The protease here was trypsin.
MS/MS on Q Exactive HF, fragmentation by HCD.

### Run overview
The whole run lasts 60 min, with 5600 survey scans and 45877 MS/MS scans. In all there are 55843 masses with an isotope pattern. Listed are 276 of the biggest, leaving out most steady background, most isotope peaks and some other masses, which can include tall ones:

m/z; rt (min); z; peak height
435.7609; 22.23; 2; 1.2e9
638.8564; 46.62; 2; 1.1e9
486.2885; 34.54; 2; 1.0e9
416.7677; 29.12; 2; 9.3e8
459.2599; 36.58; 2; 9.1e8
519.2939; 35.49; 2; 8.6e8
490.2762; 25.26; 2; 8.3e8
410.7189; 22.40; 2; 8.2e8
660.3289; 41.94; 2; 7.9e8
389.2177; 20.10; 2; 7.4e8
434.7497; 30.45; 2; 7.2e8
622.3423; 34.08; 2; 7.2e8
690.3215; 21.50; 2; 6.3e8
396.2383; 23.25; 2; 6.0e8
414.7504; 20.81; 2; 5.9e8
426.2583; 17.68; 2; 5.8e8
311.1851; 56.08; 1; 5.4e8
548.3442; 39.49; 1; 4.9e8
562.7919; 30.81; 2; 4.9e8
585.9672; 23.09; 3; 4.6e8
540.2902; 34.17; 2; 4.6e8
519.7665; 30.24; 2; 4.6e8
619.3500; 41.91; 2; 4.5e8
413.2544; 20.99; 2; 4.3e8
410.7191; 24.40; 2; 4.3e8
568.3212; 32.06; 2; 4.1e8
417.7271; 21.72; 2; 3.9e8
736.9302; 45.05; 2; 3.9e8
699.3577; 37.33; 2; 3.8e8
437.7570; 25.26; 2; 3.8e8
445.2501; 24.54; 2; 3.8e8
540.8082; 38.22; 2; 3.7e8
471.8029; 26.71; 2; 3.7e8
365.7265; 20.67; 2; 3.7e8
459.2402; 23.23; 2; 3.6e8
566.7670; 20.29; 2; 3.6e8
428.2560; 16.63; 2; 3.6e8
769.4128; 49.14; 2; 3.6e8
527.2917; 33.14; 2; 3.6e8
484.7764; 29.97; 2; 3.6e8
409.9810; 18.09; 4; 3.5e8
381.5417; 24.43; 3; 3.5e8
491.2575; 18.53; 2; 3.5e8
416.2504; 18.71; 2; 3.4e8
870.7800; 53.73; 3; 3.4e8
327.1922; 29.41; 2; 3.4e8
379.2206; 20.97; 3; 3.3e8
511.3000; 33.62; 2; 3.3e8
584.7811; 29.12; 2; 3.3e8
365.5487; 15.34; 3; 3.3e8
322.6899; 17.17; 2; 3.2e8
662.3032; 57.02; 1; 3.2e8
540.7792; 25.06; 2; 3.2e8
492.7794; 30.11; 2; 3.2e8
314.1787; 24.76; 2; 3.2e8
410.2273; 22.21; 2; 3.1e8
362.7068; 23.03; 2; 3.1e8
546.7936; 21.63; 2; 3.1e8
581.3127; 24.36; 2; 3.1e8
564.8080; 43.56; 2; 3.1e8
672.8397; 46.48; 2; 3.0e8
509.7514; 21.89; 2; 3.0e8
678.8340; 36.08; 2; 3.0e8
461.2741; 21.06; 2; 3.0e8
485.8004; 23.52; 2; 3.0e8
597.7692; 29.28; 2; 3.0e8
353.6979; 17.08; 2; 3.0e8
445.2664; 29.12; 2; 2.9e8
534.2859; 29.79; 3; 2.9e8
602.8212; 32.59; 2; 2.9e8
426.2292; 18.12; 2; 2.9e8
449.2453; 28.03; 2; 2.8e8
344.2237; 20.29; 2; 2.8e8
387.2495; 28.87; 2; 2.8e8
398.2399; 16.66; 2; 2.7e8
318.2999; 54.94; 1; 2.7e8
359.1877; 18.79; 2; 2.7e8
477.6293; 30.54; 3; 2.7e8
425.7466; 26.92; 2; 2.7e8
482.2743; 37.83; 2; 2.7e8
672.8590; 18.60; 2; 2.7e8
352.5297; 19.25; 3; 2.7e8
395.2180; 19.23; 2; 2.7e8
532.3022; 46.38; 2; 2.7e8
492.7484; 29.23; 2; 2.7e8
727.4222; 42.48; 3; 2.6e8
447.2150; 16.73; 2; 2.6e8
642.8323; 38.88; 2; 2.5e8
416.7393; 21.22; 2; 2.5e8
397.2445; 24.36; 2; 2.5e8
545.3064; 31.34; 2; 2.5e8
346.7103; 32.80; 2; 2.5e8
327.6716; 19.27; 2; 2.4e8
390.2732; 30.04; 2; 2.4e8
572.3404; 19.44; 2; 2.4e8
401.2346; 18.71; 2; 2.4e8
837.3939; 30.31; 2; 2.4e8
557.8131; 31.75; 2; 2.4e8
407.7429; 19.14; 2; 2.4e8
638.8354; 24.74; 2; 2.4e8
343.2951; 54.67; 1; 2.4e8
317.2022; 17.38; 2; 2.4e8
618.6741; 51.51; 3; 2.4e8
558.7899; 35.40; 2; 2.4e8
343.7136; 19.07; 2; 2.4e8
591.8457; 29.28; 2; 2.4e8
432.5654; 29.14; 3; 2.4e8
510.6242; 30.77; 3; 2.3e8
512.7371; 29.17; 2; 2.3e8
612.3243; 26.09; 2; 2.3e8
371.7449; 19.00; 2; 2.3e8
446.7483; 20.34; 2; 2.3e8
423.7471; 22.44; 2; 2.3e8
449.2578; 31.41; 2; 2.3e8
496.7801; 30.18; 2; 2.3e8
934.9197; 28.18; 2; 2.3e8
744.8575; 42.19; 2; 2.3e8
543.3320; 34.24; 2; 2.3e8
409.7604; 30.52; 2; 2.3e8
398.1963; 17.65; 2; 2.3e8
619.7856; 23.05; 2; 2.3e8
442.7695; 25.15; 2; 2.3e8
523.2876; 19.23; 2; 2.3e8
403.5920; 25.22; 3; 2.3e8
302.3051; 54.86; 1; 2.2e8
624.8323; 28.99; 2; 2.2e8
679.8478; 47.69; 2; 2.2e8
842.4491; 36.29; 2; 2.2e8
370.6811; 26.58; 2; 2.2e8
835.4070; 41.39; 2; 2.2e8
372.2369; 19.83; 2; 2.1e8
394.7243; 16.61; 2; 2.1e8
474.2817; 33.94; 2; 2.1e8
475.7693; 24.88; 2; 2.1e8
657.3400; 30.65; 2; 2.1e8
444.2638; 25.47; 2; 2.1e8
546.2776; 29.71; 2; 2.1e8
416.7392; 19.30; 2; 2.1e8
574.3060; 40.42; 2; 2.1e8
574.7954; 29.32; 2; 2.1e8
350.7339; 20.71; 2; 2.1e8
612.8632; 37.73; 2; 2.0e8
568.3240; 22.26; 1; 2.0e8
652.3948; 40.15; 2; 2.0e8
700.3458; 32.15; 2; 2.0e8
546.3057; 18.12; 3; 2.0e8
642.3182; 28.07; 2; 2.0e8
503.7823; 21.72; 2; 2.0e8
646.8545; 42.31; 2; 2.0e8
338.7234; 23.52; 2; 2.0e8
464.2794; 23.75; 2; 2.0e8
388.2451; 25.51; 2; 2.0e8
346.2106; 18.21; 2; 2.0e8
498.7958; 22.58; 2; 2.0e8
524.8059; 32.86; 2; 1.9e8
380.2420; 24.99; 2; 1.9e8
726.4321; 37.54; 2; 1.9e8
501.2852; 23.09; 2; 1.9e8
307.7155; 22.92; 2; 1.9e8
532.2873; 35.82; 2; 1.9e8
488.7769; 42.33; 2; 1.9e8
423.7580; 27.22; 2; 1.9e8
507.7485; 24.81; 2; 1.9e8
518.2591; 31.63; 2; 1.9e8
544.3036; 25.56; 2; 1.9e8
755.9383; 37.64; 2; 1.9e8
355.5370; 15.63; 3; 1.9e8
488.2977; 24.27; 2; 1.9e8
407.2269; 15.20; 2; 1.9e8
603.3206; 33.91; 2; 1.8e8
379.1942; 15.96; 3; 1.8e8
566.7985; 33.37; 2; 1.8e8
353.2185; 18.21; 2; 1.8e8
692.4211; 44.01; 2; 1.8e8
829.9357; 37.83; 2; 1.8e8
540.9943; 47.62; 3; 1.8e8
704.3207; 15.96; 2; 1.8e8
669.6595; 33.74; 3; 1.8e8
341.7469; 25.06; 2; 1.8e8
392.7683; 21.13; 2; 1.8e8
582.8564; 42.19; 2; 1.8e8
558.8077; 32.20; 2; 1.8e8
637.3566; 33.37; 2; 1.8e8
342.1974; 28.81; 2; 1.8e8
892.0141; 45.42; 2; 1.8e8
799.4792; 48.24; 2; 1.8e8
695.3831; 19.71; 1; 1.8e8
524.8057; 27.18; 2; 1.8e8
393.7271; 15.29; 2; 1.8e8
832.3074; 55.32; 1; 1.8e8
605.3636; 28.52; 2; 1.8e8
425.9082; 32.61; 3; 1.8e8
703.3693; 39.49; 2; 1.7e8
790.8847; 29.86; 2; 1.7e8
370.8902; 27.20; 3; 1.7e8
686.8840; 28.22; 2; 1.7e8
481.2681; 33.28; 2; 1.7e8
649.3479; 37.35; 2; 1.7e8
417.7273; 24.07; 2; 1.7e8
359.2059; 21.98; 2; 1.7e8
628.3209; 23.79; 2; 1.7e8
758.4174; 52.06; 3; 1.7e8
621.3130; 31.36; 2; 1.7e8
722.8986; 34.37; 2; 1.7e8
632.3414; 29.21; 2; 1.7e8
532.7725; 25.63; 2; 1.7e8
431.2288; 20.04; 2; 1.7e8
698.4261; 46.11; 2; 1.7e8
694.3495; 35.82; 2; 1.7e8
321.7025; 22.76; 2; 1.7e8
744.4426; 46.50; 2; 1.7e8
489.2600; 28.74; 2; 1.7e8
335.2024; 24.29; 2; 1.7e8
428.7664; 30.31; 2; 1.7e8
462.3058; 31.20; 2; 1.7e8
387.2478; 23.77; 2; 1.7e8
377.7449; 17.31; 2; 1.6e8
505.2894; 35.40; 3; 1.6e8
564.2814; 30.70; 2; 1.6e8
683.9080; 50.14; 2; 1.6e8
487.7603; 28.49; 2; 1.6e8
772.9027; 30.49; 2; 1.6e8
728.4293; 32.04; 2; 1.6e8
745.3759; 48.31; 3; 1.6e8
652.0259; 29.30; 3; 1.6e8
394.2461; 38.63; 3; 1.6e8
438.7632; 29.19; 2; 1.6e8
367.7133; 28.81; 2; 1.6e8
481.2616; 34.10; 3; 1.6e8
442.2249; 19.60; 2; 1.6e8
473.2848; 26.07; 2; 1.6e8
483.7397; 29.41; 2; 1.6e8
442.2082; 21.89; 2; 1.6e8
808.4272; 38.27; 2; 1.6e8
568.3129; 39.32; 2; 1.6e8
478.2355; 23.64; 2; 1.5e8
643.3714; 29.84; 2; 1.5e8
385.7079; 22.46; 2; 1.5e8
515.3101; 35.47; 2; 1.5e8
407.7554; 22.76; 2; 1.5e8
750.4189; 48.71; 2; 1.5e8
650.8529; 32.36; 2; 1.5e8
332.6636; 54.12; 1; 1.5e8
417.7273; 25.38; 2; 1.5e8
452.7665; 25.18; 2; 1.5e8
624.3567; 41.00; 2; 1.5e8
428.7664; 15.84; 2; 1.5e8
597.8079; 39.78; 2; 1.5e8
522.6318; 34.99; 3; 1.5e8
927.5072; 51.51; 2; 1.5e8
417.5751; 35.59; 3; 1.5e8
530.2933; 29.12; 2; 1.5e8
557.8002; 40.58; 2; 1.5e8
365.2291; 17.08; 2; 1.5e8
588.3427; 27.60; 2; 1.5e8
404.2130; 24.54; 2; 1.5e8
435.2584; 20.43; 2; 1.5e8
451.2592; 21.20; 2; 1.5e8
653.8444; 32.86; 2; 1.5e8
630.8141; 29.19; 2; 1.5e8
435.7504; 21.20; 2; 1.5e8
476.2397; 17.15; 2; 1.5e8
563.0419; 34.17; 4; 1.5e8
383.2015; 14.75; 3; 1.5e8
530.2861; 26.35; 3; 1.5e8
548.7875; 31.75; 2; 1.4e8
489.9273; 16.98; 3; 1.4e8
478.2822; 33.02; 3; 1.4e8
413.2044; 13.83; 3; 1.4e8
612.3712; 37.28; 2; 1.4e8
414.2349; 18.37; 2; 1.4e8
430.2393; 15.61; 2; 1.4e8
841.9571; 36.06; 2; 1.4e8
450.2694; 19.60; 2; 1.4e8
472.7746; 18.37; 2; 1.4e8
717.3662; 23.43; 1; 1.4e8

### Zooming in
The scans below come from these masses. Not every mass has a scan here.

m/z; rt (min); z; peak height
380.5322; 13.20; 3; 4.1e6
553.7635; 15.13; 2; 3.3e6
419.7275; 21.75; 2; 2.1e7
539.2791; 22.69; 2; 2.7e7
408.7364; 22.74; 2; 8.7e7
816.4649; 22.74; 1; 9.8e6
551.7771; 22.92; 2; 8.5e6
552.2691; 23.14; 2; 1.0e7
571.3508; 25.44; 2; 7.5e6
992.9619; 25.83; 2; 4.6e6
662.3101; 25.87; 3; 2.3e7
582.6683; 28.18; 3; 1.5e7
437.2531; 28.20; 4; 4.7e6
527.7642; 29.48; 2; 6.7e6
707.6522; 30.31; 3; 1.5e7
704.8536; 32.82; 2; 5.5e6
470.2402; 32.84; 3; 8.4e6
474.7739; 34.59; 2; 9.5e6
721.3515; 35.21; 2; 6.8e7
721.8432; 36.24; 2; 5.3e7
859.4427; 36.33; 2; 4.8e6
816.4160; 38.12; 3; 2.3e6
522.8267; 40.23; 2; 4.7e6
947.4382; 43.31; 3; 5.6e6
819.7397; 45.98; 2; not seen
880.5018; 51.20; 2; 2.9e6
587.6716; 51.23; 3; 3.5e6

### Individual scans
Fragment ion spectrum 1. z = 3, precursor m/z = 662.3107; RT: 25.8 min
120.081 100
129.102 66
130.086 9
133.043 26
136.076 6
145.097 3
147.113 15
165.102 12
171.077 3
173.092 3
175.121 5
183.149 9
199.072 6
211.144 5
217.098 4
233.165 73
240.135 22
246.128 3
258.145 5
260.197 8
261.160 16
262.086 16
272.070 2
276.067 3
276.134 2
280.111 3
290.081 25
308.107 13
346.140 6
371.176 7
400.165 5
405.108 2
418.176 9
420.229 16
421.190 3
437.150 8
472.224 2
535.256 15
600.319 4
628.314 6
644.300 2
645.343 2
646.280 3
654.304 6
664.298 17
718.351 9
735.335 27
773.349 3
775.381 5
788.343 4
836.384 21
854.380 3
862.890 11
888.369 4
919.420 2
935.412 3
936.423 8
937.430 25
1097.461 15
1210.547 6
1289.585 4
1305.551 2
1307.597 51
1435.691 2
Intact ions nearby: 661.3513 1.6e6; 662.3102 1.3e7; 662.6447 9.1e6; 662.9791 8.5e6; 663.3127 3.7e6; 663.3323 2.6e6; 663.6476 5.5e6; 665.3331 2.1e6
Fragment ions: 120.08 -> imm. F | 129.10 -> y1-18 | 130.09 -> y1-17 | 133.04 -> imm. C(cam) | 145.10 -> internal-TA-28 | 147.11 -> y1 | 173.09 -> internal-TA | 183.15 -> internal-PL-28 | 211.14 -> internal-PL | 233.17 -> a2 | 240.14 -> internal-EK-18 | 258.15 -> internal-EK | 260.20 -> y2 | 261.16 -> b2 | 262.09 -> internal-C[+57.0215]T | 272.07 -> internal-C[+57.0215]E-18 | 276.07 -> internal-DC[+57.0215] | 280.11 -> internal-FC[+57.0215]-28 | 290.08 -> internal-C[+57.0215]E | 308.11 -> internal-FC[+57.0215] | 371.18 -> internal-PLC[+57.0215] | 400.17 -> internal-C[+57.0215]EK-18 | 405.11 -> internal-EDC[+57.0215] | 418.18 -> internal-C[+57.0215]EK | 420.23 -> y3 | 421.19 -> b3 | 437.15 -> internal-FC[+57.0215]E | 472.22 -> internal-PLC[+57.0215]T | 535.26 -> y4 | 654.30 -> y11^2+ | 664.30 -> y5 | 718.35 -> y12^2+ | 735.34 -> y6 | 775.38 -> b6 | 836.38 -> y7 | 854.38 -> y14-17^2+ | 862.89 -> y14^2+ | 919.42 -> y8-18 | 936.42 -> y15^2+ | 937.43 -> y8 | 1097.46 -> y9 | 1210.55 -> y10 | 1289.59 -> y11-18 | 1307.60 -> y11 | 1435.69 -> y12
Best match: IFC[+57.0215]EKPLC[+57.0215]TTAEDC[+57.0215]LK
Chance of being right: 99%
Could also be: nothing close

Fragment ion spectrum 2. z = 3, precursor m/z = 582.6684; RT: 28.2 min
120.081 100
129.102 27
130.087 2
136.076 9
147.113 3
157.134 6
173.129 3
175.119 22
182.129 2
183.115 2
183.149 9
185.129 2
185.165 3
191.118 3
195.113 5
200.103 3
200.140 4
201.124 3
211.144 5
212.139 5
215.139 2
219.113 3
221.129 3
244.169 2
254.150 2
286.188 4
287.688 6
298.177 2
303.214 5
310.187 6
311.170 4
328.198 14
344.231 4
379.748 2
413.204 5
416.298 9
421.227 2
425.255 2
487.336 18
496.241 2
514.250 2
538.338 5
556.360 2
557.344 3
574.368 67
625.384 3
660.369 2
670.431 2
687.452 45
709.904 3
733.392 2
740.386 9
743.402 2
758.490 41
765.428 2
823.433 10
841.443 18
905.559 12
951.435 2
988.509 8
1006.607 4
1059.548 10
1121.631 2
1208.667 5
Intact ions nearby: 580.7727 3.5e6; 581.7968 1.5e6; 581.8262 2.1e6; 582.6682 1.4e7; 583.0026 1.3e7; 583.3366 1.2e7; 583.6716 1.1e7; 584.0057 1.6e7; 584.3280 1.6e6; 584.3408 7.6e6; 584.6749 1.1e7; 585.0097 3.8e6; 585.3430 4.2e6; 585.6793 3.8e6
Fragment ions: 120.08 -> imm. F | 157.13 -> internal-AL-28 | 173.13 -> internal-LS-28 | 175.12 -> y1 | 182.13 -> b2-18 | 183.12 -> b2-17 | 183.15 -> internal-PL-28 | 185.13 -> internal-AL | 191.12 -> internal-FA-28 | 200.10 -> internal-AQ | 200.14 -> b2 | 201.12 -> internal-LS | 211.14 -> internal-PL | 219.11 -> internal-FA | 244.17 -> y4^2+ | 286.19 -> y2-17 | 287.69 -> y5^2+ | 298.18 -> internal-PLS | 303.21 -> y2 | 310.19 -> b3-18 | 311.17 -> b3-17 | 328.20 -> b3 | 344.23 -> y6^2+ | 379.75 -> y7^2+ | 413.20 -> internal-PLSD | 416.30 -> y3 | 421.23 -> b8^2+ | 425.26 -> b4 | 487.34 -> y4 | 514.25 -> internal-PLSDT | 538.34 -> b5 | 556.36 -> y5-18 | 557.34 -> y5-17 | 574.37 -> y5 | 670.43 -> y6-17 | 687.45 -> y6 | 709.90 -> y13^2+ | 758.49 -> y7 | 823.43 -> b8-18 | 841.44 -> b8 | 905.56 -> y8 | 988.51 -> b9 | 1006.61 -> y9 | 1059.55 -> b10 | 1121.63 -> y10 | 1208.67 -> y11
Best match: KAQPLSDTFALSAIKR
Chance of being right: 99%
Could also be: nothing close

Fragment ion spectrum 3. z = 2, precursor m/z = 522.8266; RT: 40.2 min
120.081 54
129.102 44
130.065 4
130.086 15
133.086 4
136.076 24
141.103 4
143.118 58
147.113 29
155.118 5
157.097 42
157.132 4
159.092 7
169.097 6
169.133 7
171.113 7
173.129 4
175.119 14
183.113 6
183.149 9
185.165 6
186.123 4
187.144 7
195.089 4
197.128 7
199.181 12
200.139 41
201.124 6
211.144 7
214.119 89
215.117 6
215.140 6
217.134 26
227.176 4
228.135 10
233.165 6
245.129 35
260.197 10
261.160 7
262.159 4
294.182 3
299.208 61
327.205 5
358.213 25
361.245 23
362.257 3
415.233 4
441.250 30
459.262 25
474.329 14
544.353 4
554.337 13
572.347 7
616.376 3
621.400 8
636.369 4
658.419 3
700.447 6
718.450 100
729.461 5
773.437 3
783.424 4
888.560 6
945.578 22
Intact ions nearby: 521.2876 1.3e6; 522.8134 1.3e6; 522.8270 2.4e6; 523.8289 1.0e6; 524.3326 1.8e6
Fragment ions: 120.08 -> imm. F | 129.10 -> a2 | 130.09 -> y1-17 | 143.12 -> internal-GI-28 | 147.11 -> y1 | 157.10 -> b2 | 171.11 -> internal-GI | 183.15 -> internal-IP-28 | 186.12 -> a3 | 187.14 -> internal-LT-28 | 197.13 -> internal-LT-18 | 211.14 -> internal-IP | 214.12 -> b3 | 215.14 -> internal-LT | 217.13 -> internal-PF-28 | 228.14 -> internal-GGI | 233.17 -> internal-FL-28 | 245.13 -> internal-PF | 260.20 -> y2 | 261.16 -> internal-FL | 299.21 -> a4 | 327.21 -> b4 | 358.21 -> internal-IPF | 361.25 -> y3 | 415.23 -> internal-GIPF | 459.26 -> internal-PFLT | 474.33 -> y4 | 572.35 -> internal-PFLTI | 621.40 -> y5 | 718.45 -> y6 | 888.56 -> y8 | 945.58 -> y9
Best match: VGGIPFLTIK
Chance of being right: 99%
Could also be: nothing close

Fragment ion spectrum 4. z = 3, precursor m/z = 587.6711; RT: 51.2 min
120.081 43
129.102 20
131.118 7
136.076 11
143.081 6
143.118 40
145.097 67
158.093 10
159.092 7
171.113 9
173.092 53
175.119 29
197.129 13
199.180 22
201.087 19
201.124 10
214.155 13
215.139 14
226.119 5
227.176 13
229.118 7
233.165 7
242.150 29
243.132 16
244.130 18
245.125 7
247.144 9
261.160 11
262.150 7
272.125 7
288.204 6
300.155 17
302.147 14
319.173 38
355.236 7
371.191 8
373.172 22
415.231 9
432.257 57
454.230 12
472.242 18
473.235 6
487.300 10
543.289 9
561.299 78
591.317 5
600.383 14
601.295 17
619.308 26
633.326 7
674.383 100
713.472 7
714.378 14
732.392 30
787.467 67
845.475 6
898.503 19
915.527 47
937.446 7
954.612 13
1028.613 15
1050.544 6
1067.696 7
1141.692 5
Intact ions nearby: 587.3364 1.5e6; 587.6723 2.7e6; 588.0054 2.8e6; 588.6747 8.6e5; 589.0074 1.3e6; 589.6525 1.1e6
Fragment ions: 120.08 -> imm. F | 143.08 -> internal-AA | 143.12 -> internal-IG-28 | 145.10 -> a2 | 158.09 -> y1-17 | 171.11 -> internal-IG | 173.09 -> b2 | 175.12 -> y1 | 199.18 -> internal-LI-28 | 201.09 -> internal-AE | 201.12 -> internal-EV-28 | 214.16 -> internal-IQ-28 | 215.14 -> internal-IE-28 | 226.12 -> b3-18 | 227.18 -> internal-LI | 229.12 -> internal-EV | 233.17 -> internal-FL-28 | 242.15 -> internal-IQ | 243.13 -> internal-IE | 244.13 -> b3 | 245.13 -> y2-17 | 247.14 -> internal-VF | 261.16 -> internal-FL | 262.15 -> y2 | 272.13 -> internal-AAE | 300.16 -> internal-AEV | 302.15 -> y3-17 | 319.17 -> y3 | 355.24 -> internal-LIQ | 371.19 -> internal-AAEV | 373.17 -> b4 | 415.23 -> y4-17 | 432.26 -> y4 | 454.23 -> b5-18 | 472.24 -> b5 | 543.29 -> y5-18 | 561.30 -> y5 | 591.32 -> a6 | 601.30 -> b6-18 | 619.31 -> b6 | 674.38 -> y6 | 714.38 -> b7-18 | 732.39 -> b7 | 787.47 -> y7 | 845.48 -> b8 | 898.50 -> y8-17 | 915.53 -> y8 | 1028.61 -> y9 | 1141.69 -> y10
Best match: TAAEVFLIQIIEIGSR as its M+1 isotope
Chance of being right: 99%
Could also be: nothing close

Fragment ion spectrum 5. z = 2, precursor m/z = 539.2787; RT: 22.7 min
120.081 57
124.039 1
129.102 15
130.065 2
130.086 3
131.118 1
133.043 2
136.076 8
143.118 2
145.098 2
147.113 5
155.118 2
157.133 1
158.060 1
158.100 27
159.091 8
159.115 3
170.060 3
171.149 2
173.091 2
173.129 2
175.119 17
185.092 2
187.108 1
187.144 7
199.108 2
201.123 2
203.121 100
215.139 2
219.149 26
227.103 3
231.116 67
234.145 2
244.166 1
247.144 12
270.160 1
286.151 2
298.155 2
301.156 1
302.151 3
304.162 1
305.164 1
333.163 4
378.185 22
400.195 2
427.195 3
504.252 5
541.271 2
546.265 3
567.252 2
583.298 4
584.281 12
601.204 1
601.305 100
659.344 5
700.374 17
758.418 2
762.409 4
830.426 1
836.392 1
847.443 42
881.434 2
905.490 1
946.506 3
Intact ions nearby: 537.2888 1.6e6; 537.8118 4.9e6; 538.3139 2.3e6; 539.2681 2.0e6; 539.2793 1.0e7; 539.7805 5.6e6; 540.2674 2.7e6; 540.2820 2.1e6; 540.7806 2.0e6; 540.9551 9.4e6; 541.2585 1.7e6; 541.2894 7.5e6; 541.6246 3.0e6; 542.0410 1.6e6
Fragment ions: 120.08 -> imm. F | 175.12 -> y1 | 185.09 -> internal-PS | 203.12 -> a2 | 219.15 -> internal-VF-28 | 231.12 -> b2 | 247.14 -> internal-VF | 286.15 -> y2-17 | 301.16 -> y5^2+ | 378.19 -> b3 | 400.20 -> y3-17 | 427.20 -> internal-PSNQ | 504.25 -> y4 | 583.30 -> y5-18 | 584.28 -> y5-17 | 601.31 -> y5 | 700.37 -> y6 | 847.44 -> y7 | 946.51 -> y8
Best match: MVFVPSNQR
Chance of being right: 99%
Could also be: nothing close

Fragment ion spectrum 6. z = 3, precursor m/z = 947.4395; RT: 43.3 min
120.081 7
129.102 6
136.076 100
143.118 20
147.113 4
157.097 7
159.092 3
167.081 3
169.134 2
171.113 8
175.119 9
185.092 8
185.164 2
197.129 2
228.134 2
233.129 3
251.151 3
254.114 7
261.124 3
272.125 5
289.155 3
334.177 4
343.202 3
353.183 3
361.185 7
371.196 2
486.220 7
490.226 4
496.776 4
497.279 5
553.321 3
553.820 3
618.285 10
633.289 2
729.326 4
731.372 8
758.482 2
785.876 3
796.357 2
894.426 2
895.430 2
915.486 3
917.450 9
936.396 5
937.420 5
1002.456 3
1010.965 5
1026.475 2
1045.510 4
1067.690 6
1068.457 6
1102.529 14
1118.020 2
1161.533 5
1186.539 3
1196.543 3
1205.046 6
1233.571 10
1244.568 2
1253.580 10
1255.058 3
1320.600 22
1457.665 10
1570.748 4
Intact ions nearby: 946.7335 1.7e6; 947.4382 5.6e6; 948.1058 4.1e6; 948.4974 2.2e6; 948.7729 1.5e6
Fragment ions: 120.08 -> imm. F | 136.08 -> imm. Y | 143.12 -> a2 | 157.10 -> internal-PS-28 | 159.09 -> imm. W | 167.08 -> internal-PS-18 | 171.11 -> b2 | 175.12 -> y1 | 185.09 -> internal-PS | 233.13 -> internal-YP-28 | 251.15 -> internal-LH | 254.11 -> internal-PSS-18 | 261.12 -> internal-YP | 272.13 -> internal-PSS | 334.18 -> b3 | 353.18 -> internal-IQE-18 | 361.19 -> y3 | 371.20 -> internal-IQE | 486.22 -> internal-PSSVD | 490.23 -> y4 | 618.29 -> y5 | 633.29 -> internal-PSSVDF | 731.37 -> y6 | 785.88 -> y13^2+ | 917.45 -> y7 | 1002.46 -> y17-17^2+ | 1010.97 -> y17^2+ | 1045.51 -> y8 | 1102.53 -> y9 | 1118.02 -> y19^2+ | 1161.53 -> y20^2+ | 1196.54 -> y21-17^2+ | 1205.05 -> y21^2+ | 1233.57 -> y10 | 1244.57 -> y22-18^2+ | 1253.58 -> y22^2+ | 1320.60 -> y11 | 1457.67 -> y12 | 1570.75 -> y13
Best match: GIYPSSVDFSTDLHSMGQWIQEGER as its M+1 isotope
Chance of being right: 99%
Could also be: nothing close

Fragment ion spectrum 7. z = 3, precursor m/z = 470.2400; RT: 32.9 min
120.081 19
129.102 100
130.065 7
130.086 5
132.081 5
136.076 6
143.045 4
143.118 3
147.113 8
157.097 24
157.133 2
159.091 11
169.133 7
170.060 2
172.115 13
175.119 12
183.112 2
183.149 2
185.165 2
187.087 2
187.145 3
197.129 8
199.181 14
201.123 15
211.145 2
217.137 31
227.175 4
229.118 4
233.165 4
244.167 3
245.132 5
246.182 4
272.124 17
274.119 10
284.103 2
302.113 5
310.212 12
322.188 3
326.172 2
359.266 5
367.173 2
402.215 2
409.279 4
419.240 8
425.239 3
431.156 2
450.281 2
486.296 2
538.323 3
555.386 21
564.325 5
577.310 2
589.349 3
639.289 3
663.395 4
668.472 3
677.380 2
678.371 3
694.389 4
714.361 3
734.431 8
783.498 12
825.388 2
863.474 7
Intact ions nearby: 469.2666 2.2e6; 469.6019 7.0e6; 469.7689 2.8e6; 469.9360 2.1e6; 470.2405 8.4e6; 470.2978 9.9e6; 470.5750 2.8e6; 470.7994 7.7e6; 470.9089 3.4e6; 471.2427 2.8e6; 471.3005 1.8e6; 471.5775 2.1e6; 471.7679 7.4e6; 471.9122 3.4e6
Fragment ions: 120.08 -> imm. F | 159.09 -> imm. W | 175.12 -> y1 | 217.14 -> a2 | 245.13 -> b2 | 322.19 -> y2 | 431.16 -> internal-DWE | 450.28 -> y3 | 564.33 -> y4 | 663.40 -> y5 | 734.43 -> y6 | 863.47 -> y7
Best match: MLDWEAVNKFR
Chance of being right: 99%
Could also be: nothing close
Another precursor seems to contribute: GVDIPVLVK [z=2] - 147.11 -> y1 | 157.10 -> b2 | 246.18 -> y2 | 272.12 -> b3 | 359.27 -> y3 | 555.39 -> y5 | 668.47 -> y6 | 783.50 -> y7

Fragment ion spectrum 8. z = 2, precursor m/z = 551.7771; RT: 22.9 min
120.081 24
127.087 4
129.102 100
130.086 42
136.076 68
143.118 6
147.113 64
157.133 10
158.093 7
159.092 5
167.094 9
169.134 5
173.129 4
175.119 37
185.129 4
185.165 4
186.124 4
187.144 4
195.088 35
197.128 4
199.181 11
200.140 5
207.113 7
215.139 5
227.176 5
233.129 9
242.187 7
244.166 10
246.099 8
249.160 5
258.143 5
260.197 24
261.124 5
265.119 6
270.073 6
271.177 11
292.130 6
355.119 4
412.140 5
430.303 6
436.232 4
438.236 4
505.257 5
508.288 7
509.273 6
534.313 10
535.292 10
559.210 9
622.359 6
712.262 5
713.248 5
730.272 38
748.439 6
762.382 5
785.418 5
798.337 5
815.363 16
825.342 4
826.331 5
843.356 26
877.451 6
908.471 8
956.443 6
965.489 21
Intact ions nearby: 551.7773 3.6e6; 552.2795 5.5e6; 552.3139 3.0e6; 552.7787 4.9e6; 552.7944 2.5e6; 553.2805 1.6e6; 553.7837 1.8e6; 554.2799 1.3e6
Fragment ions: 120.08 -> imm. F | 129.10 -> y1-18 | 130.09 -> y1-17 | 147.11 -> y1 | 167.09 -> a2 | 195.09 -> b2 | 199.18 -> internal-LL-28 | 227.18 -> internal-LL | 242.19 -> y2-18 | 260.20 -> y2 | 355.12 -> b3 | 412.14 -> b4 | 430.30 -> y4 | 559.21 -> b5 | 712.26 -> b7-18 | 713.25 -> b7-17 | 730.27 -> b7 | 748.44 -> y7 | 815.36 -> a8 | 825.34 -> b8-18 | 826.33 -> b8-17 | 843.36 -> b8 | 908.47 -> y8 | 956.44 -> b9 | 965.49 -> y9
Best match: HGC[+57.0215]GFNGLLK
Chance of being right: 99%
Could also be: nothing close

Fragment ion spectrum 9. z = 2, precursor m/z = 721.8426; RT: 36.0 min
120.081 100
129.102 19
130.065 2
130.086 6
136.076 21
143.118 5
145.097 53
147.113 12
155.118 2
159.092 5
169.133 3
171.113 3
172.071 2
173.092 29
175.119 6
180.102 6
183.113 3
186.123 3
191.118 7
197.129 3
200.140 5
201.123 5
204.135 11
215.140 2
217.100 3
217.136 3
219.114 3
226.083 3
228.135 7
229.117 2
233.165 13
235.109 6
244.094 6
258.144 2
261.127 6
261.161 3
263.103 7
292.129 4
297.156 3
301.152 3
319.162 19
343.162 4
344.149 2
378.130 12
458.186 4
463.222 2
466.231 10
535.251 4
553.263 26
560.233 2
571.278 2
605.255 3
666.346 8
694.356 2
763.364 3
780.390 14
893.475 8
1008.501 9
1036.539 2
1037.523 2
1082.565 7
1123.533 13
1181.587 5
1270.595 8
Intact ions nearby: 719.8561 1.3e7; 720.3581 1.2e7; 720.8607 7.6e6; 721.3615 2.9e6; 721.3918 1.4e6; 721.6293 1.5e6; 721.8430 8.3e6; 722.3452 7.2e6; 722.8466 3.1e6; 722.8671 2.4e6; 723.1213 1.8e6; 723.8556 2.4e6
Fragment ions: 120.08 -> imm. F | 129.10 -> y1-18 | 130.09 -> y1-17 | 145.10 -> a2 | 147.11 -> y1 | 173.09 -> b2 | 183.11 -> internal-IS-18 | 186.12 -> y2-18 | 191.12 -> internal-AF-28 | 200.14 -> internal-LN-28 | 201.12 -> internal-IS | 204.14 -> y2 | 219.11 -> internal-AF | 228.14 -> internal-LN | 229.12 -> internal-DL | 235.11 -> internal-SF | 263.10 -> internal-FD | 301.15 -> y3-18 | 319.16 -> y3 | 343.16 -> internal-DLN | 378.13 -> internal-FDD | 458.19 -> internal-DDLN | 463.22 -> internal-ISFN[+0.9840] | 466.23 -> y4 | 535.25 -> y5-18 | 553.26 -> y5 | 666.35 -> y6 | 763.36 -> y7-17 | 780.39 -> y7 | 893.48 -> y8 | 1008.50 -> y9 | 1123.53 -> y10 | 1270.60 -> y11
Best match: TAFDDLNISFN[+0.9840]GK
Chance of being right: 99%
Could also be: nothing close

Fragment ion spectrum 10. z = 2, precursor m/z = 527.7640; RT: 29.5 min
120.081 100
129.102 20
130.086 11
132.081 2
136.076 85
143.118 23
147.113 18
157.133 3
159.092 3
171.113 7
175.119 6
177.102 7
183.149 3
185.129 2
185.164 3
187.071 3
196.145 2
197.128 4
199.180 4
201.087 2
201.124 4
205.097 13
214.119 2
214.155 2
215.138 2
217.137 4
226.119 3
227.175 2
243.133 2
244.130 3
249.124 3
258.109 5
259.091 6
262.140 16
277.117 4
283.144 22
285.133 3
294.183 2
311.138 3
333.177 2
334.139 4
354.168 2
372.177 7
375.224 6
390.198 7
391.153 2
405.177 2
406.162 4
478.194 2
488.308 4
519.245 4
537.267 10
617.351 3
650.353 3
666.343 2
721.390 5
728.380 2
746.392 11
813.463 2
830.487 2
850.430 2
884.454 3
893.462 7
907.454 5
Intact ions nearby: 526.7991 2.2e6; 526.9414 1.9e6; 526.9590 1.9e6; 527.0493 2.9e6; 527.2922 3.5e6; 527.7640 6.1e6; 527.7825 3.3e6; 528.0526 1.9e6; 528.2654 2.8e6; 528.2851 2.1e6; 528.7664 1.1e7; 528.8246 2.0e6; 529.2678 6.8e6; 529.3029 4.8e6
Fragment ions: 120.08 -> imm. F | 129.10 -> y1-18 | 130.09 -> y1-17 | 147.11 -> y1 | 157.13 -> internal-AI-28 | 177.10 -> a2 | 185.13 -> internal-AI | 187.07 -> internal-GE | 201.09 -> internal-EA | 205.10 -> b2 | 244.13 -> y2-18 | 258.11 -> internal-GEA | 262.14 -> y2 | 333.18 -> y3 | 334.14 -> b3 | 390.20 -> y4 | 405.18 -> b4 | 537.27 -> y5 | 650.35 -> y6 | 721.39 -> y7 | 850.43 -> y8 | 907.45 -> y9
Best match: FGEAIFGADK
Chance of being right: 99%
Could also be: nothing close

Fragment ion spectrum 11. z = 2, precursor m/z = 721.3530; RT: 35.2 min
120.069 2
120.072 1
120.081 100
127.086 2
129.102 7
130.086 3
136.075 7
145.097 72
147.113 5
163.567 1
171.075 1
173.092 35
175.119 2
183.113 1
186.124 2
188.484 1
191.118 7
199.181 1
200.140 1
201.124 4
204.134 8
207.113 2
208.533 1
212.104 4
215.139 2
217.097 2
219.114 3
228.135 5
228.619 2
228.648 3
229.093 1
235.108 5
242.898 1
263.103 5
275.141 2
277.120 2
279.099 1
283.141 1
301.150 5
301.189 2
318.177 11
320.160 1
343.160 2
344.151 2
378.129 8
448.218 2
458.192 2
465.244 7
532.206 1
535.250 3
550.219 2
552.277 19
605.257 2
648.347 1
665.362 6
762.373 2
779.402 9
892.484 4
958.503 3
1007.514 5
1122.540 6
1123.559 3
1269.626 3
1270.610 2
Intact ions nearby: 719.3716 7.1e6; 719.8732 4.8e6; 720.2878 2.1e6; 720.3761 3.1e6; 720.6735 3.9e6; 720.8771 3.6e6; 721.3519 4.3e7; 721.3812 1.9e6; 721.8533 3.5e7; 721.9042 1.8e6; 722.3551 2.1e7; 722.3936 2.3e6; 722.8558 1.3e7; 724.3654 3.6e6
Compared with scan 9, the neutral mass is about 0.98 Da lighter. The peaks in common include that scan's b2, y1 and y2. Shifted by that mass: scan 9's y3 to 318.18, y4 to 465.24, y5 to 552.28, y6 to 665.36, y7 to 779.40.
Fragment ions: 120.08 -> imm. F | 129.10 -> y1-18 | 130.09 -> y1-17 | 145.10 -> a2 | 147.11 -> y1 | 173.09 -> b2 | 183.11 -> internal-IS-18 | 186.12 -> y2-18 | 191.12 -> internal-AF-28 | 200.14 -> internal-LN-28 | 201.12 -> internal-IS | 204.13 -> y2 | 207.11 -> internal-SF-28 | 217.10 -> internal-SF-18 | 219.11 -> internal-AF | 228.14 -> internal-LN | 235.11 -> internal-SF | 263.10 -> internal-FD | 301.15 -> y3-17 | 318.18 -> y3 | 320.16 -> b3 | 343.16 -> internal-DLN | 378.13 -> internal-FDD | 448.22 -> y4-17 | 465.24 -> y4 | 532.21 -> b5-18 | 535.25 -> y5-17 | 550.22 -> b5 | 552.28 -> y5 | 665.36 -> y6 | 762.37 -> y7-17 | 779.40 -> y7 | 892.48 -> y8 | 1007.51 -> y9 | 1122.54 -> y10
Best match: TAFDDLNISFNGK
Chance of being right: 99%
Could also be: nothing close

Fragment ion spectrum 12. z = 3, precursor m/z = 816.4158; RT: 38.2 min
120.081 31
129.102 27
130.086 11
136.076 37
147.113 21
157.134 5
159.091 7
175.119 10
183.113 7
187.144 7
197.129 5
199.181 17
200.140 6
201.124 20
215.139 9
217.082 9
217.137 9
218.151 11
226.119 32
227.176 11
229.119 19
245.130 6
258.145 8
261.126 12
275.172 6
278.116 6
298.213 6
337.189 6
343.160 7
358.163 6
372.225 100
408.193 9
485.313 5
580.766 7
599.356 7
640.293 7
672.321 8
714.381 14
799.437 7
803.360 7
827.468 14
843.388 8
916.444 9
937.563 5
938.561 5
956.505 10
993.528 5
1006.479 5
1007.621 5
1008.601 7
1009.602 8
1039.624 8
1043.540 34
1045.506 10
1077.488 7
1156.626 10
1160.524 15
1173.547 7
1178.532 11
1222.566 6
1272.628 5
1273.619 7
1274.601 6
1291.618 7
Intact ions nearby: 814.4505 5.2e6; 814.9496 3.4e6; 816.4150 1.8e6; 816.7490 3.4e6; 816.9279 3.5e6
Fragment ions: 129.10 -> y1-18 | 130.09 -> y1-17 | 136.08 -> imm. Y | 147.11 -> y1 | 187.14 -> internal-TL-28 | 197.13 -> internal-TL-18 | 199.18 -> internal-LI-28 | 201.12 -> a2 | 215.14 -> internal-TL | 217.08 -> internal-SE | 226.12 -> internal-PQ | 227.18 -> internal-LI | 229.12 -> b2 | 258.15 -> y2-17 | 275.17 -> y2 | 278.12 -> internal-NY | 343.16 -> internal-LDN | 358.16 -> b3 | 372.23 -> y3 | 485.31 -> y4 | 580.77 -> b10-18^2+ | 599.36 -> y5 | 714.38 -> y6 | 827.47 -> y7 | 843.39 -> b7 | 916.44 -> b16-17^2+ | 956.51 -> y8 | 1043.54 -> y9 | 1077.49 -> b9 | 1156.63 -> y10 | 1160.52 -> b10-18 | 1178.53 -> b10 | 1273.62 -> b11-18 | 1274.60 -> b11-17 | 1291.62 -> b11
Best match: IDEENKNYATLISELDNIPQK
Chance of being right: 99%
Could also be: nothing close

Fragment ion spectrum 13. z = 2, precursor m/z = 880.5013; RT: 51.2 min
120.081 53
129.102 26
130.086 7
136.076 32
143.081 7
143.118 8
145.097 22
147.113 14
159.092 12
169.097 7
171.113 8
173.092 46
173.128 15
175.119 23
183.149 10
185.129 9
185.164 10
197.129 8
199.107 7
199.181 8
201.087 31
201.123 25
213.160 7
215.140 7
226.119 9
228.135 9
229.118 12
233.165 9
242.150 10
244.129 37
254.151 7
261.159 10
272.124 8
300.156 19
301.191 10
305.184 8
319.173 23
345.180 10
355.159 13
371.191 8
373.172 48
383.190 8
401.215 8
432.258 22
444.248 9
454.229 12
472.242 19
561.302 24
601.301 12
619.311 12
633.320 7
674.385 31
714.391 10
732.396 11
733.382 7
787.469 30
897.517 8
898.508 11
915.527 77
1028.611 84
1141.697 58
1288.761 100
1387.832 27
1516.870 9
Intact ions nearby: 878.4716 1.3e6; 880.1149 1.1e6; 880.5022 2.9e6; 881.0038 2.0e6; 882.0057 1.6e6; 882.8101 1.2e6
Fragment ions: 120.08 -> imm. F | 143.08 -> internal-AA | 143.12 -> internal-IG-28 | 145.10 -> a2 | 171.11 -> internal-IG | 173.09 -> b2 | 175.12 -> y1 | 201.09 -> internal-AE | 201.12 -> internal-EV-28 | 226.12 -> b3-18 | 229.12 -> internal-EV | 233.17 -> internal-FL-28 | 242.15 -> internal-IQ | 244.13 -> b3 | 261.16 -> internal-FL | 272.12 -> internal-AAE | 300.16 -> internal-AEV | 319.17 -> y3 | 345.18 -> a4 | 355.16 -> b4-18 | 371.19 -> internal-AAEV | 373.17 -> b4 | 432.26 -> y4 | 444.25 -> a5 | 454.23 -> b5-18 | 472.24 -> b5 | 561.30 -> y5 | 601.30 -> b6-18 | 619.31 -> b6 | 674.39 -> y6 | 732.40 -> b7 | 787.47 -> y7 | 897.52 -> y8-18 | 898.51 -> y8-17 | 915.53 -> y8 | 1028.61 -> y9 | 1141.70 -> y10 | 1288.76 -> y11 | 1387.83 -> y12 | 1516.87 -> y13
Best match: TAAEVFLIQIIEIGSR
Chance of being right: 99%
Could also be: nothing close

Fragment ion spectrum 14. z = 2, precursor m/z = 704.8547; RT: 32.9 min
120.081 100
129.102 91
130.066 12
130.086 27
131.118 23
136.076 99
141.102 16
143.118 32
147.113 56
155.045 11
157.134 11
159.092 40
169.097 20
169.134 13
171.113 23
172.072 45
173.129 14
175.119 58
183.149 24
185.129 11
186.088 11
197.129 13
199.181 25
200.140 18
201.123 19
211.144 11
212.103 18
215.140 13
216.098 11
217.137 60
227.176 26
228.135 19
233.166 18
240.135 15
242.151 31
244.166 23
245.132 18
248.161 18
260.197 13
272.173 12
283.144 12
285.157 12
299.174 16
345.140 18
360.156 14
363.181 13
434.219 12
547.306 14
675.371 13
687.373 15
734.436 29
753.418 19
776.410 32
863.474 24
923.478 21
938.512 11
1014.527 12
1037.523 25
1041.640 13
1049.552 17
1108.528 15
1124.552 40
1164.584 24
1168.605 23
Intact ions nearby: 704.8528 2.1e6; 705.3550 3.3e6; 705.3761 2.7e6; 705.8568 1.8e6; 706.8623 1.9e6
Same neutral mass as scan 7, at another charge and at about the same time. Shared peaks include that scan's b2, y1, y6 and y7.
Fragment ions: 120.08 -> imm. F | 159.09 -> imm. W | 175.12 -> y1 | 217.14 -> a2 | 245.13 -> b2 | 285.16 -> internal-AVN | 360.16 -> b3 | 734.44 -> y6 | 863.47 -> y7 | 1049.55 -> y8 | 1164.58 -> y9
Best match: MLDWEAVNKFR
Chance of being right: 99%
Could also be: nothing close

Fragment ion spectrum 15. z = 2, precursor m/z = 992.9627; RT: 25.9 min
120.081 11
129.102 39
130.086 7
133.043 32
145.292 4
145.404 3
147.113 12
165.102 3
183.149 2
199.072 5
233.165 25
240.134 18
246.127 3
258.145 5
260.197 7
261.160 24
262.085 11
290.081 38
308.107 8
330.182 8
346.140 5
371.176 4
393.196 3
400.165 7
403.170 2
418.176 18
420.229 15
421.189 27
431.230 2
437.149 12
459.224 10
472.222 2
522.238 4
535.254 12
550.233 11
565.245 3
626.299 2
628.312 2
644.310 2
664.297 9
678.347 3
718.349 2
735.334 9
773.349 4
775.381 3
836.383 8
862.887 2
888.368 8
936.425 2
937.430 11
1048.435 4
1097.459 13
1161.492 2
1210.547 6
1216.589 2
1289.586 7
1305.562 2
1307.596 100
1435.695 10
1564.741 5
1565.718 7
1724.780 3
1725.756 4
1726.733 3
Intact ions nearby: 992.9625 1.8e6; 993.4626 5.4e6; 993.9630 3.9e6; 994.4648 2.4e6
Same neutral mass as scan 1, at another charge and at about the same time. Recurring here: scan 1's y8, y9, y10, y11, y12, y12^2+, y14^2+ and y15^2+.
Fragment ions: 120.08 -> imm. F | 129.10 -> y1-18 | 130.09 -> y1-17 | 133.04 -> imm. C(cam) | 147.11 -> y1 | 233.17 -> a2 | 240.13 -> internal-EK-18 | 258.15 -> internal-EK | 260.20 -> y2 | 261.16 -> b2 | 262.09 -> internal-C[+57.0215]T | 290.08 -> internal-C[+57.0215]E | 308.11 -> internal-FC[+57.0215] | 371.18 -> internal-PLC[+57.0215] | 393.20 -> a3 | 400.17 -> internal-C[+57.0215]EK-18 | 418.18 -> internal-C[+57.0215]EK | 420.23 -> y3 | 421.19 -> b3 | 437.15 -> internal-FC[+57.0215]E | 472.22 -> internal-PLC[+57.0215]T | 522.24 -> a4 | 535.25 -> y4 | 550.23 -> b4 | 565.25 -> internal-FC[+57.0215]EK | 644.31 -> internal-PLC[+57.0215]TTA | 664.30 -> y5 | 718.35 -> y12^2+ | 735.33 -> y6 | 775.38 -> b6 | 836.38 -> y7 | 862.89 -> y14^2+ | 936.43 -> y15^2+ | 937.43 -> y8 | 1097.46 -> y9 | 1210.55 -> y10 | 1289.59 -> y11-18 | 1307.60 -> y11 | 1435.70 -> y12 | 1564.74 -> y13 | 1724.78 -> y14
Best match: IFC[+57.0215]EKPLC[+57.0215]TTAEDC[+57.0215]LK
Chance of being right: 99%
Could also be: nothing close

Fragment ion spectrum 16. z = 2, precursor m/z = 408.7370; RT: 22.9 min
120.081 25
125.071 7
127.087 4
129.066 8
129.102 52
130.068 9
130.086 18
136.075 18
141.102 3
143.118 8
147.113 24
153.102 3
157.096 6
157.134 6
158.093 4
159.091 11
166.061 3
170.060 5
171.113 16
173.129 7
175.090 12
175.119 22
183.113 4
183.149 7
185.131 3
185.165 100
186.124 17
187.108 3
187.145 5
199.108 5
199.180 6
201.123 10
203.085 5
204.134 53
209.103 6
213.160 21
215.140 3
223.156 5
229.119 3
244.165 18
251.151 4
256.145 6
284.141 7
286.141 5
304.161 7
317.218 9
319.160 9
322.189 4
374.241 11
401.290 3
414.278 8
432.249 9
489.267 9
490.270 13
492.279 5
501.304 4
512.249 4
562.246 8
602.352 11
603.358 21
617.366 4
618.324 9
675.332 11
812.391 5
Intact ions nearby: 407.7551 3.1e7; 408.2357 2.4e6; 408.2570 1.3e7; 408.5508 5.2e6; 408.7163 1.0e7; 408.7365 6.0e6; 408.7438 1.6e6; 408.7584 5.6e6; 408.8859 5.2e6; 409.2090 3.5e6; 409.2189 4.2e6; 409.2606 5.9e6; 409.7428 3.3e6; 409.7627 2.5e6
Fragment ions: 129.10 -> y1-18 | 130.09 -> y1-17 | 147.11 -> y1 | 175.09 -> a2 | 186.12 -> y2-18 | 187.11 -> y2-17 | 203.09 -> b2 | 204.13 -> y2 | 251.15 -> y5^2+ | 317.22 -> y3 | 414.28 -> y4 | 501.30 -> y5
Best match: MALSPLGK
Chance of being right: 95%
Could also be: nothing close

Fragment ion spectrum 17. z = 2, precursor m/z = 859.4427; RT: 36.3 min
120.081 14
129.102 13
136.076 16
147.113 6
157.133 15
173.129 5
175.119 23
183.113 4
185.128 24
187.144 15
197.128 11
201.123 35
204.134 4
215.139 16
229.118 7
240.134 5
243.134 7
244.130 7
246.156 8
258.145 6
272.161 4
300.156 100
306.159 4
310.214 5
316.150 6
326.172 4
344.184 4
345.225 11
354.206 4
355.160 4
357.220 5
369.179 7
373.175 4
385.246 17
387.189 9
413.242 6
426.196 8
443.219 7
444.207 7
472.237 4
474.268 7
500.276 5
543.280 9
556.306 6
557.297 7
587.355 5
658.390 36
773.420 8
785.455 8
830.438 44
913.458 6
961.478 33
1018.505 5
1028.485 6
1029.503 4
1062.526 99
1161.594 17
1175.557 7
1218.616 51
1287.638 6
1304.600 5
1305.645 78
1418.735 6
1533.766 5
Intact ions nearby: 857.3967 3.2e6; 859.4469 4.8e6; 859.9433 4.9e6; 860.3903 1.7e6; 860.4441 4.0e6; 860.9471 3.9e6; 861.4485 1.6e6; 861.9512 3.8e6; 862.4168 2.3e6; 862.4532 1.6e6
Fragment ions: 157.13 -> a2 | 173.13 -> internal-IS-28 | 175.12 -> y1 | 183.11 -> internal-IS-18 | 185.13 -> b2 | 201.12 -> internal-IS | 215.14 -> internal-LE-28 | 229.12 -> internal-DI | 240.13 -> internal-ISG-18 | 243.13 -> internal-LE | 244.13 -> internal-SGV | 246.16 -> y2 | 258.15 -> internal-ISG | 272.16 -> a3 | 300.16 -> b3 | 316.15 -> internal-DIS | 345.23 -> y3 | 373.18 -> internal-DISG | 385.25 -> a4 | 387.19 -> internal-ADIS | 413.24 -> b4 | 472.24 -> y9-18^2+ | 474.27 -> y4 | 500.28 -> b5 | 557.30 -> b6 | 587.36 -> y5 | 658.39 -> y6 | 773.42 -> y7 | 830.44 -> y8 | 961.48 -> y9 | 1062.53 -> y10 | 1161.59 -> y11 | 1218.62 -> y12 | 1287.64 -> y13-18 | 1305.65 -> y13 | 1418.74 -> y14 | 1533.77 -> y15
Best match: LADISGVTMGDALEVAR
Chance of being right: 99%
Could also be: nothing close

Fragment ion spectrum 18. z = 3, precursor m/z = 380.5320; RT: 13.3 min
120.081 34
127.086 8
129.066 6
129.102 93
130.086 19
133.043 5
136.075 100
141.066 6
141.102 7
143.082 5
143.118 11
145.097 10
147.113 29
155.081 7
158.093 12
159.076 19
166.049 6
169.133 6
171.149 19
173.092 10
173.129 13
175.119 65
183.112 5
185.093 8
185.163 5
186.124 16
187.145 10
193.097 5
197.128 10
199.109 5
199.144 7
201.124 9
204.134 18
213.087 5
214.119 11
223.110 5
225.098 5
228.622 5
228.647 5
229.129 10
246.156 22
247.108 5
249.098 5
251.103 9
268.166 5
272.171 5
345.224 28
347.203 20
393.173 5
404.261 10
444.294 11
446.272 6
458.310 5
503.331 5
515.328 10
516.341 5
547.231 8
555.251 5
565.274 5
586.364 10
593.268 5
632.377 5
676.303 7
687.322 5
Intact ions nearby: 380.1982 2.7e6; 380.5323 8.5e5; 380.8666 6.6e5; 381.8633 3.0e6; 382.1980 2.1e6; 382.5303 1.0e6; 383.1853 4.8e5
Fragment ions: nothing assigned
Best match: unidentified

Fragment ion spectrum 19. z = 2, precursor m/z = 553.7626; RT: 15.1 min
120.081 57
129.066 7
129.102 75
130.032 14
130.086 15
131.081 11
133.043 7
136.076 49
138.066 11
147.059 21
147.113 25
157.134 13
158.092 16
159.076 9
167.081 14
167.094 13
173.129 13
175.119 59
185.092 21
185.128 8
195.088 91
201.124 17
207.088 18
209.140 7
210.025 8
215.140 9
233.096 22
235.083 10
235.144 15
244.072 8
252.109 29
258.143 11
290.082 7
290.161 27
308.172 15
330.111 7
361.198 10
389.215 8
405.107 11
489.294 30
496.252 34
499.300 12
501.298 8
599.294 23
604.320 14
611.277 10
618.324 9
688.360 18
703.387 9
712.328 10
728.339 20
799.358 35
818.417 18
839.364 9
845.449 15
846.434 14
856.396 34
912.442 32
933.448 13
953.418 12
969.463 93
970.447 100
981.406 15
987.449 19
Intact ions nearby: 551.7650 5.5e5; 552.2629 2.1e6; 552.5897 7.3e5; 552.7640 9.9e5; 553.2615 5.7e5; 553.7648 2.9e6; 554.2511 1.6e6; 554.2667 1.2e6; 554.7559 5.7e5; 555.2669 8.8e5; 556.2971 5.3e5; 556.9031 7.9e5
Fragment ions: 120.08 -> imm. F | 158.09 -> y1-17 | 167.09 -> a2 | 175.12 -> y1 | 195.09 -> b2 | 258.14 -> internal-GLS | 290.16 -> b3-18 | 308.17 -> b3 | 496.25 -> b5 | 611.28 -> b6 | 712.33 -> y6 | 799.36 -> y7 | 912.44 -> y8 | 969.46 -> y9
Best match: HGLSTDSSFR
Chance of being right: 99%
Could also be: nothing close

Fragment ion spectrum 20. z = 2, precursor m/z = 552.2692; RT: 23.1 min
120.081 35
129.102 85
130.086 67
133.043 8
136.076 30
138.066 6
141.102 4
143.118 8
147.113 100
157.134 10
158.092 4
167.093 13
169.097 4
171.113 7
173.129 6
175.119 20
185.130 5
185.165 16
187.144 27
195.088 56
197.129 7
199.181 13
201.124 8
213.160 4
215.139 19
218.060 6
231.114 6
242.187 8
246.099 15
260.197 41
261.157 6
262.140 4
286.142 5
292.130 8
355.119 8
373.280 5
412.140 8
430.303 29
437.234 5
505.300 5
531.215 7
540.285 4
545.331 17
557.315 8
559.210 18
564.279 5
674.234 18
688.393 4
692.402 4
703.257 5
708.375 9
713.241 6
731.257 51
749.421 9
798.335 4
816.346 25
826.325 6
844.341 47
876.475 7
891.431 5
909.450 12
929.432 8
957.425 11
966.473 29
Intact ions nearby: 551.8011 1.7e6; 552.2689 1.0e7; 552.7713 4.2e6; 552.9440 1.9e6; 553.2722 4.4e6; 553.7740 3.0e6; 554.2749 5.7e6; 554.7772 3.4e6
Compared with scan 8, this peptide measures about 0.98 Da heavier. Shared peaks include scan 8's b2, b3, b4, b5, y1, y2 and y4. Shifted by that mass: that scan's b7 to 731.26, b8 to 844.34, b9 to 957.43, y7 to 749.42, y8 to 909.45.
Fragment ions: 120.08 -> imm. F | 129.10 -> y1-18 | 130.09 -> y1-17 | 133.04 -> imm. C(cam) | 143.12 -> internal-GL-28 | 147.11 -> y1 | 167.09 -> a2 | 171.11 -> internal-GL | 195.09 -> b2 | 218.06 -> internal-GC[+57.0215] | 242.19 -> y2-18 | 260.20 -> y2 | 286.14 -> internal-N[+0.9840]GL | 355.12 -> b3 | 373.28 -> y3 | 412.14 -> b4 | 430.30 -> y4 | 531.22 -> a5 | 545.33 -> y5 | 559.21 -> b5 | 674.23 -> b6 | 692.40 -> y6 | 713.24 -> b7-18 | 731.26 -> b7 | 749.42 -> y7 | 816.35 -> a8 | 826.33 -> b8-18 | 844.34 -> b8 | 909.45 -> y8 | 929.43 -> a9 | 957.43 -> b9 | 966.47 -> y9
Best match: HGC[+57.0215]GFN[+0.9840]GLLK
Chance of being right: 99%
Could also be: nothing close

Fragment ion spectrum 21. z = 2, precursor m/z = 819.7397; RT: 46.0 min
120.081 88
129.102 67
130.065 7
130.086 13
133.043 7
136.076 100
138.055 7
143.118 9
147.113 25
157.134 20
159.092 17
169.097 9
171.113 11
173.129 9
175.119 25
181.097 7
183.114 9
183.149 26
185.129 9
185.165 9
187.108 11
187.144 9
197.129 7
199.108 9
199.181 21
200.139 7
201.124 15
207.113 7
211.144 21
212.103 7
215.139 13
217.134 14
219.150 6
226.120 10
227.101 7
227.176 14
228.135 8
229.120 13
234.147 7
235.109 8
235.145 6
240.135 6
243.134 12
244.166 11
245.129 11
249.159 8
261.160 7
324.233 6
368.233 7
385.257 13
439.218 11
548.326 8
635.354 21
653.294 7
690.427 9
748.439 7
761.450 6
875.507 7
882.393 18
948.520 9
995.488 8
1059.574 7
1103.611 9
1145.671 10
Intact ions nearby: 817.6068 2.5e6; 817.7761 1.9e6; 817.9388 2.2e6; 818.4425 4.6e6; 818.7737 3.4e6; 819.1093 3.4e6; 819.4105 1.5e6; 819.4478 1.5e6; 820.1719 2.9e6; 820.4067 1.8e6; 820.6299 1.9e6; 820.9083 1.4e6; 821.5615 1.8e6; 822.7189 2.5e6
Fragment ions: nothing assigned
Best match: unknown

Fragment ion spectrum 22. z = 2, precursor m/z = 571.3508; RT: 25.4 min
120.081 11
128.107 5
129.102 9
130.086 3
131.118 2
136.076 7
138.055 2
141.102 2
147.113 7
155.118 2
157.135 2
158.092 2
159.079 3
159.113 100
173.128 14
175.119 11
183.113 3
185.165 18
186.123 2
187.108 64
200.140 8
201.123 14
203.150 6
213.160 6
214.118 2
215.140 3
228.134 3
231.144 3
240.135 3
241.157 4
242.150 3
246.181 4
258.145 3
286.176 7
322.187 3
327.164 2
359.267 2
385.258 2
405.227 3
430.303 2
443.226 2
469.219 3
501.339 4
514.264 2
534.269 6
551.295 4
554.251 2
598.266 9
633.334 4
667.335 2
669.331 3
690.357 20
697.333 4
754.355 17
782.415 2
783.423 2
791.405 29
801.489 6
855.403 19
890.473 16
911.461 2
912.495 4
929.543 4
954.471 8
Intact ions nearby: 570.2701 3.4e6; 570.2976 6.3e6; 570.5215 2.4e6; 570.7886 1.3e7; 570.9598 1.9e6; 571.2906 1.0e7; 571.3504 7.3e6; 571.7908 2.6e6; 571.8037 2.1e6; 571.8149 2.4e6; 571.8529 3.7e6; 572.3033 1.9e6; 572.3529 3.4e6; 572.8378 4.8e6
Fragment ions: 129.10 -> y1-18 | 130.09 -> y1-17 | 147.11 -> y1 | 185.17 -> a2 | 213.16 -> b2 | 246.18 -> y2 | 359.27 -> y3 | 430.30 -> y4 | 501.34 -> y5 | 801.49 -> y8 | 929.54 -> y9
Best match: VLQSNVAAIVK
Chance of being right: 90%
Could also be: nothing close
Another precursor seems to contribute: SVVTGVEM[+15.9949]FR [z=2] - 175.12 -> y1 | 187.11 -> b2 | 286.18 -> b3 | 322.19 -> y2 | 469.22 -> y3 | 598.27 -> y4 | 697.33 -> y5 | 754.36 -> y6 | 855.40 -> y7 | 954.47 -> y8

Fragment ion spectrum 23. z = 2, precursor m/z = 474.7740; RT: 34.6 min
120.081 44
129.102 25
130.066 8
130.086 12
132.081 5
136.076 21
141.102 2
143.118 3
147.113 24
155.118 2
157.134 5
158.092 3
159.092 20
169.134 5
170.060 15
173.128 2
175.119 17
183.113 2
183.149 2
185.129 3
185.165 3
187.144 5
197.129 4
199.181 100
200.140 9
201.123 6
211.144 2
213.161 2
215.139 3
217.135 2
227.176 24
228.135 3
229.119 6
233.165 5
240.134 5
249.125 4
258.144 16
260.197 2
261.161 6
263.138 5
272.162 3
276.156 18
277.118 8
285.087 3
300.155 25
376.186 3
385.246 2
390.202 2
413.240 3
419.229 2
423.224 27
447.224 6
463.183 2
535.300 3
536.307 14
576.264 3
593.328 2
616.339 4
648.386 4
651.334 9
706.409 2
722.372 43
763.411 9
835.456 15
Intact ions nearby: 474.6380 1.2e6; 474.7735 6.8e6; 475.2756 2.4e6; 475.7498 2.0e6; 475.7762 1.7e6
Fragment ions: 120.08 -> imm. F | 129.10 -> y1-18 | 130.09 -> y1-17 | 147.11 -> y1 | 157.13 -> internal-LA-28 | 185.13 -> internal-LA | 199.18 -> a2 | 201.12 -> internal-DI-28 | 227.18 -> b2 | 229.12 -> internal-DI | 233.17 -> internal-IF-28 | 249.13 -> internal-FE-28 | 258.14 -> y2-18 | 261.16 -> internal-IF | 276.16 -> y2 | 277.12 -> internal-FE | 300.16 -> internal-LAD | 376.19 -> internal-DIF | 385.25 -> a4 | 390.20 -> internal-IFE | 413.24 -> b4 | 423.22 -> y3 | 447.22 -> internal-ADIF | 536.31 -> y4 | 651.33 -> y5 | 722.37 -> y6 | 835.46 -> y7
Best match: LLADIFEK
Chance of being right: 99%
Could also be: nothing close

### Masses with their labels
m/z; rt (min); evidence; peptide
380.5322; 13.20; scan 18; unlabelled
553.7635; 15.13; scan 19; HGLSTDSSFR
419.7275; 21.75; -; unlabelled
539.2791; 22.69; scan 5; MVFVPSNQR
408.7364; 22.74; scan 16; MALSPLGK
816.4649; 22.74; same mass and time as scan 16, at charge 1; MALSPLGK
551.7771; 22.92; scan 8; HGC[+57.0215]GFNGLLK
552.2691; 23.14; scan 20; HGC[+57.0215]GFN[+0.9840]GLLK
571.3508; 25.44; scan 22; VLQSNVAAIVK
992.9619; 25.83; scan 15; IFC[+57.0215]EKPLC[+57.0215]TTAEDC[+57.0215]LK
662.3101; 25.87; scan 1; IFC[+57.0215]EKPLC[+57.0215]TTAEDC[+57.0215]LK
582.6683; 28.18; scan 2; KAQPLSDTFALSAIKR
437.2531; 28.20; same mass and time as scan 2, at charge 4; KAQPLSDTFALSAIKR
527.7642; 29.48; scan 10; FGEAIFGADK
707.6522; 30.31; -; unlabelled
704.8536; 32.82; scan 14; MLDWEAVNKFR
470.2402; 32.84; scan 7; MLDWEAVNKFR
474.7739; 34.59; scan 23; LLADIFEK
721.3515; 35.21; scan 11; TAFDDLNISFNGK
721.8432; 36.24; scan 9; TAFDDLNISFN[+0.9840]GK
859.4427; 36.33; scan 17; LADISGVTMGDALEVAR
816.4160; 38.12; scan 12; IDEENKNYATLISELDNIPQK
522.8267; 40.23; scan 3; VGGIPFLTIK
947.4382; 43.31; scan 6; GIYPSSVDFSTDLHSMGQWIQEGER as its M+1 isotope
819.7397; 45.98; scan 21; unlabelled
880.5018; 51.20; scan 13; TAAEVFLIQIIEIGSR
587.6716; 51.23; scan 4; TAAEVFLIQIIEIGSR as its M+1 isotope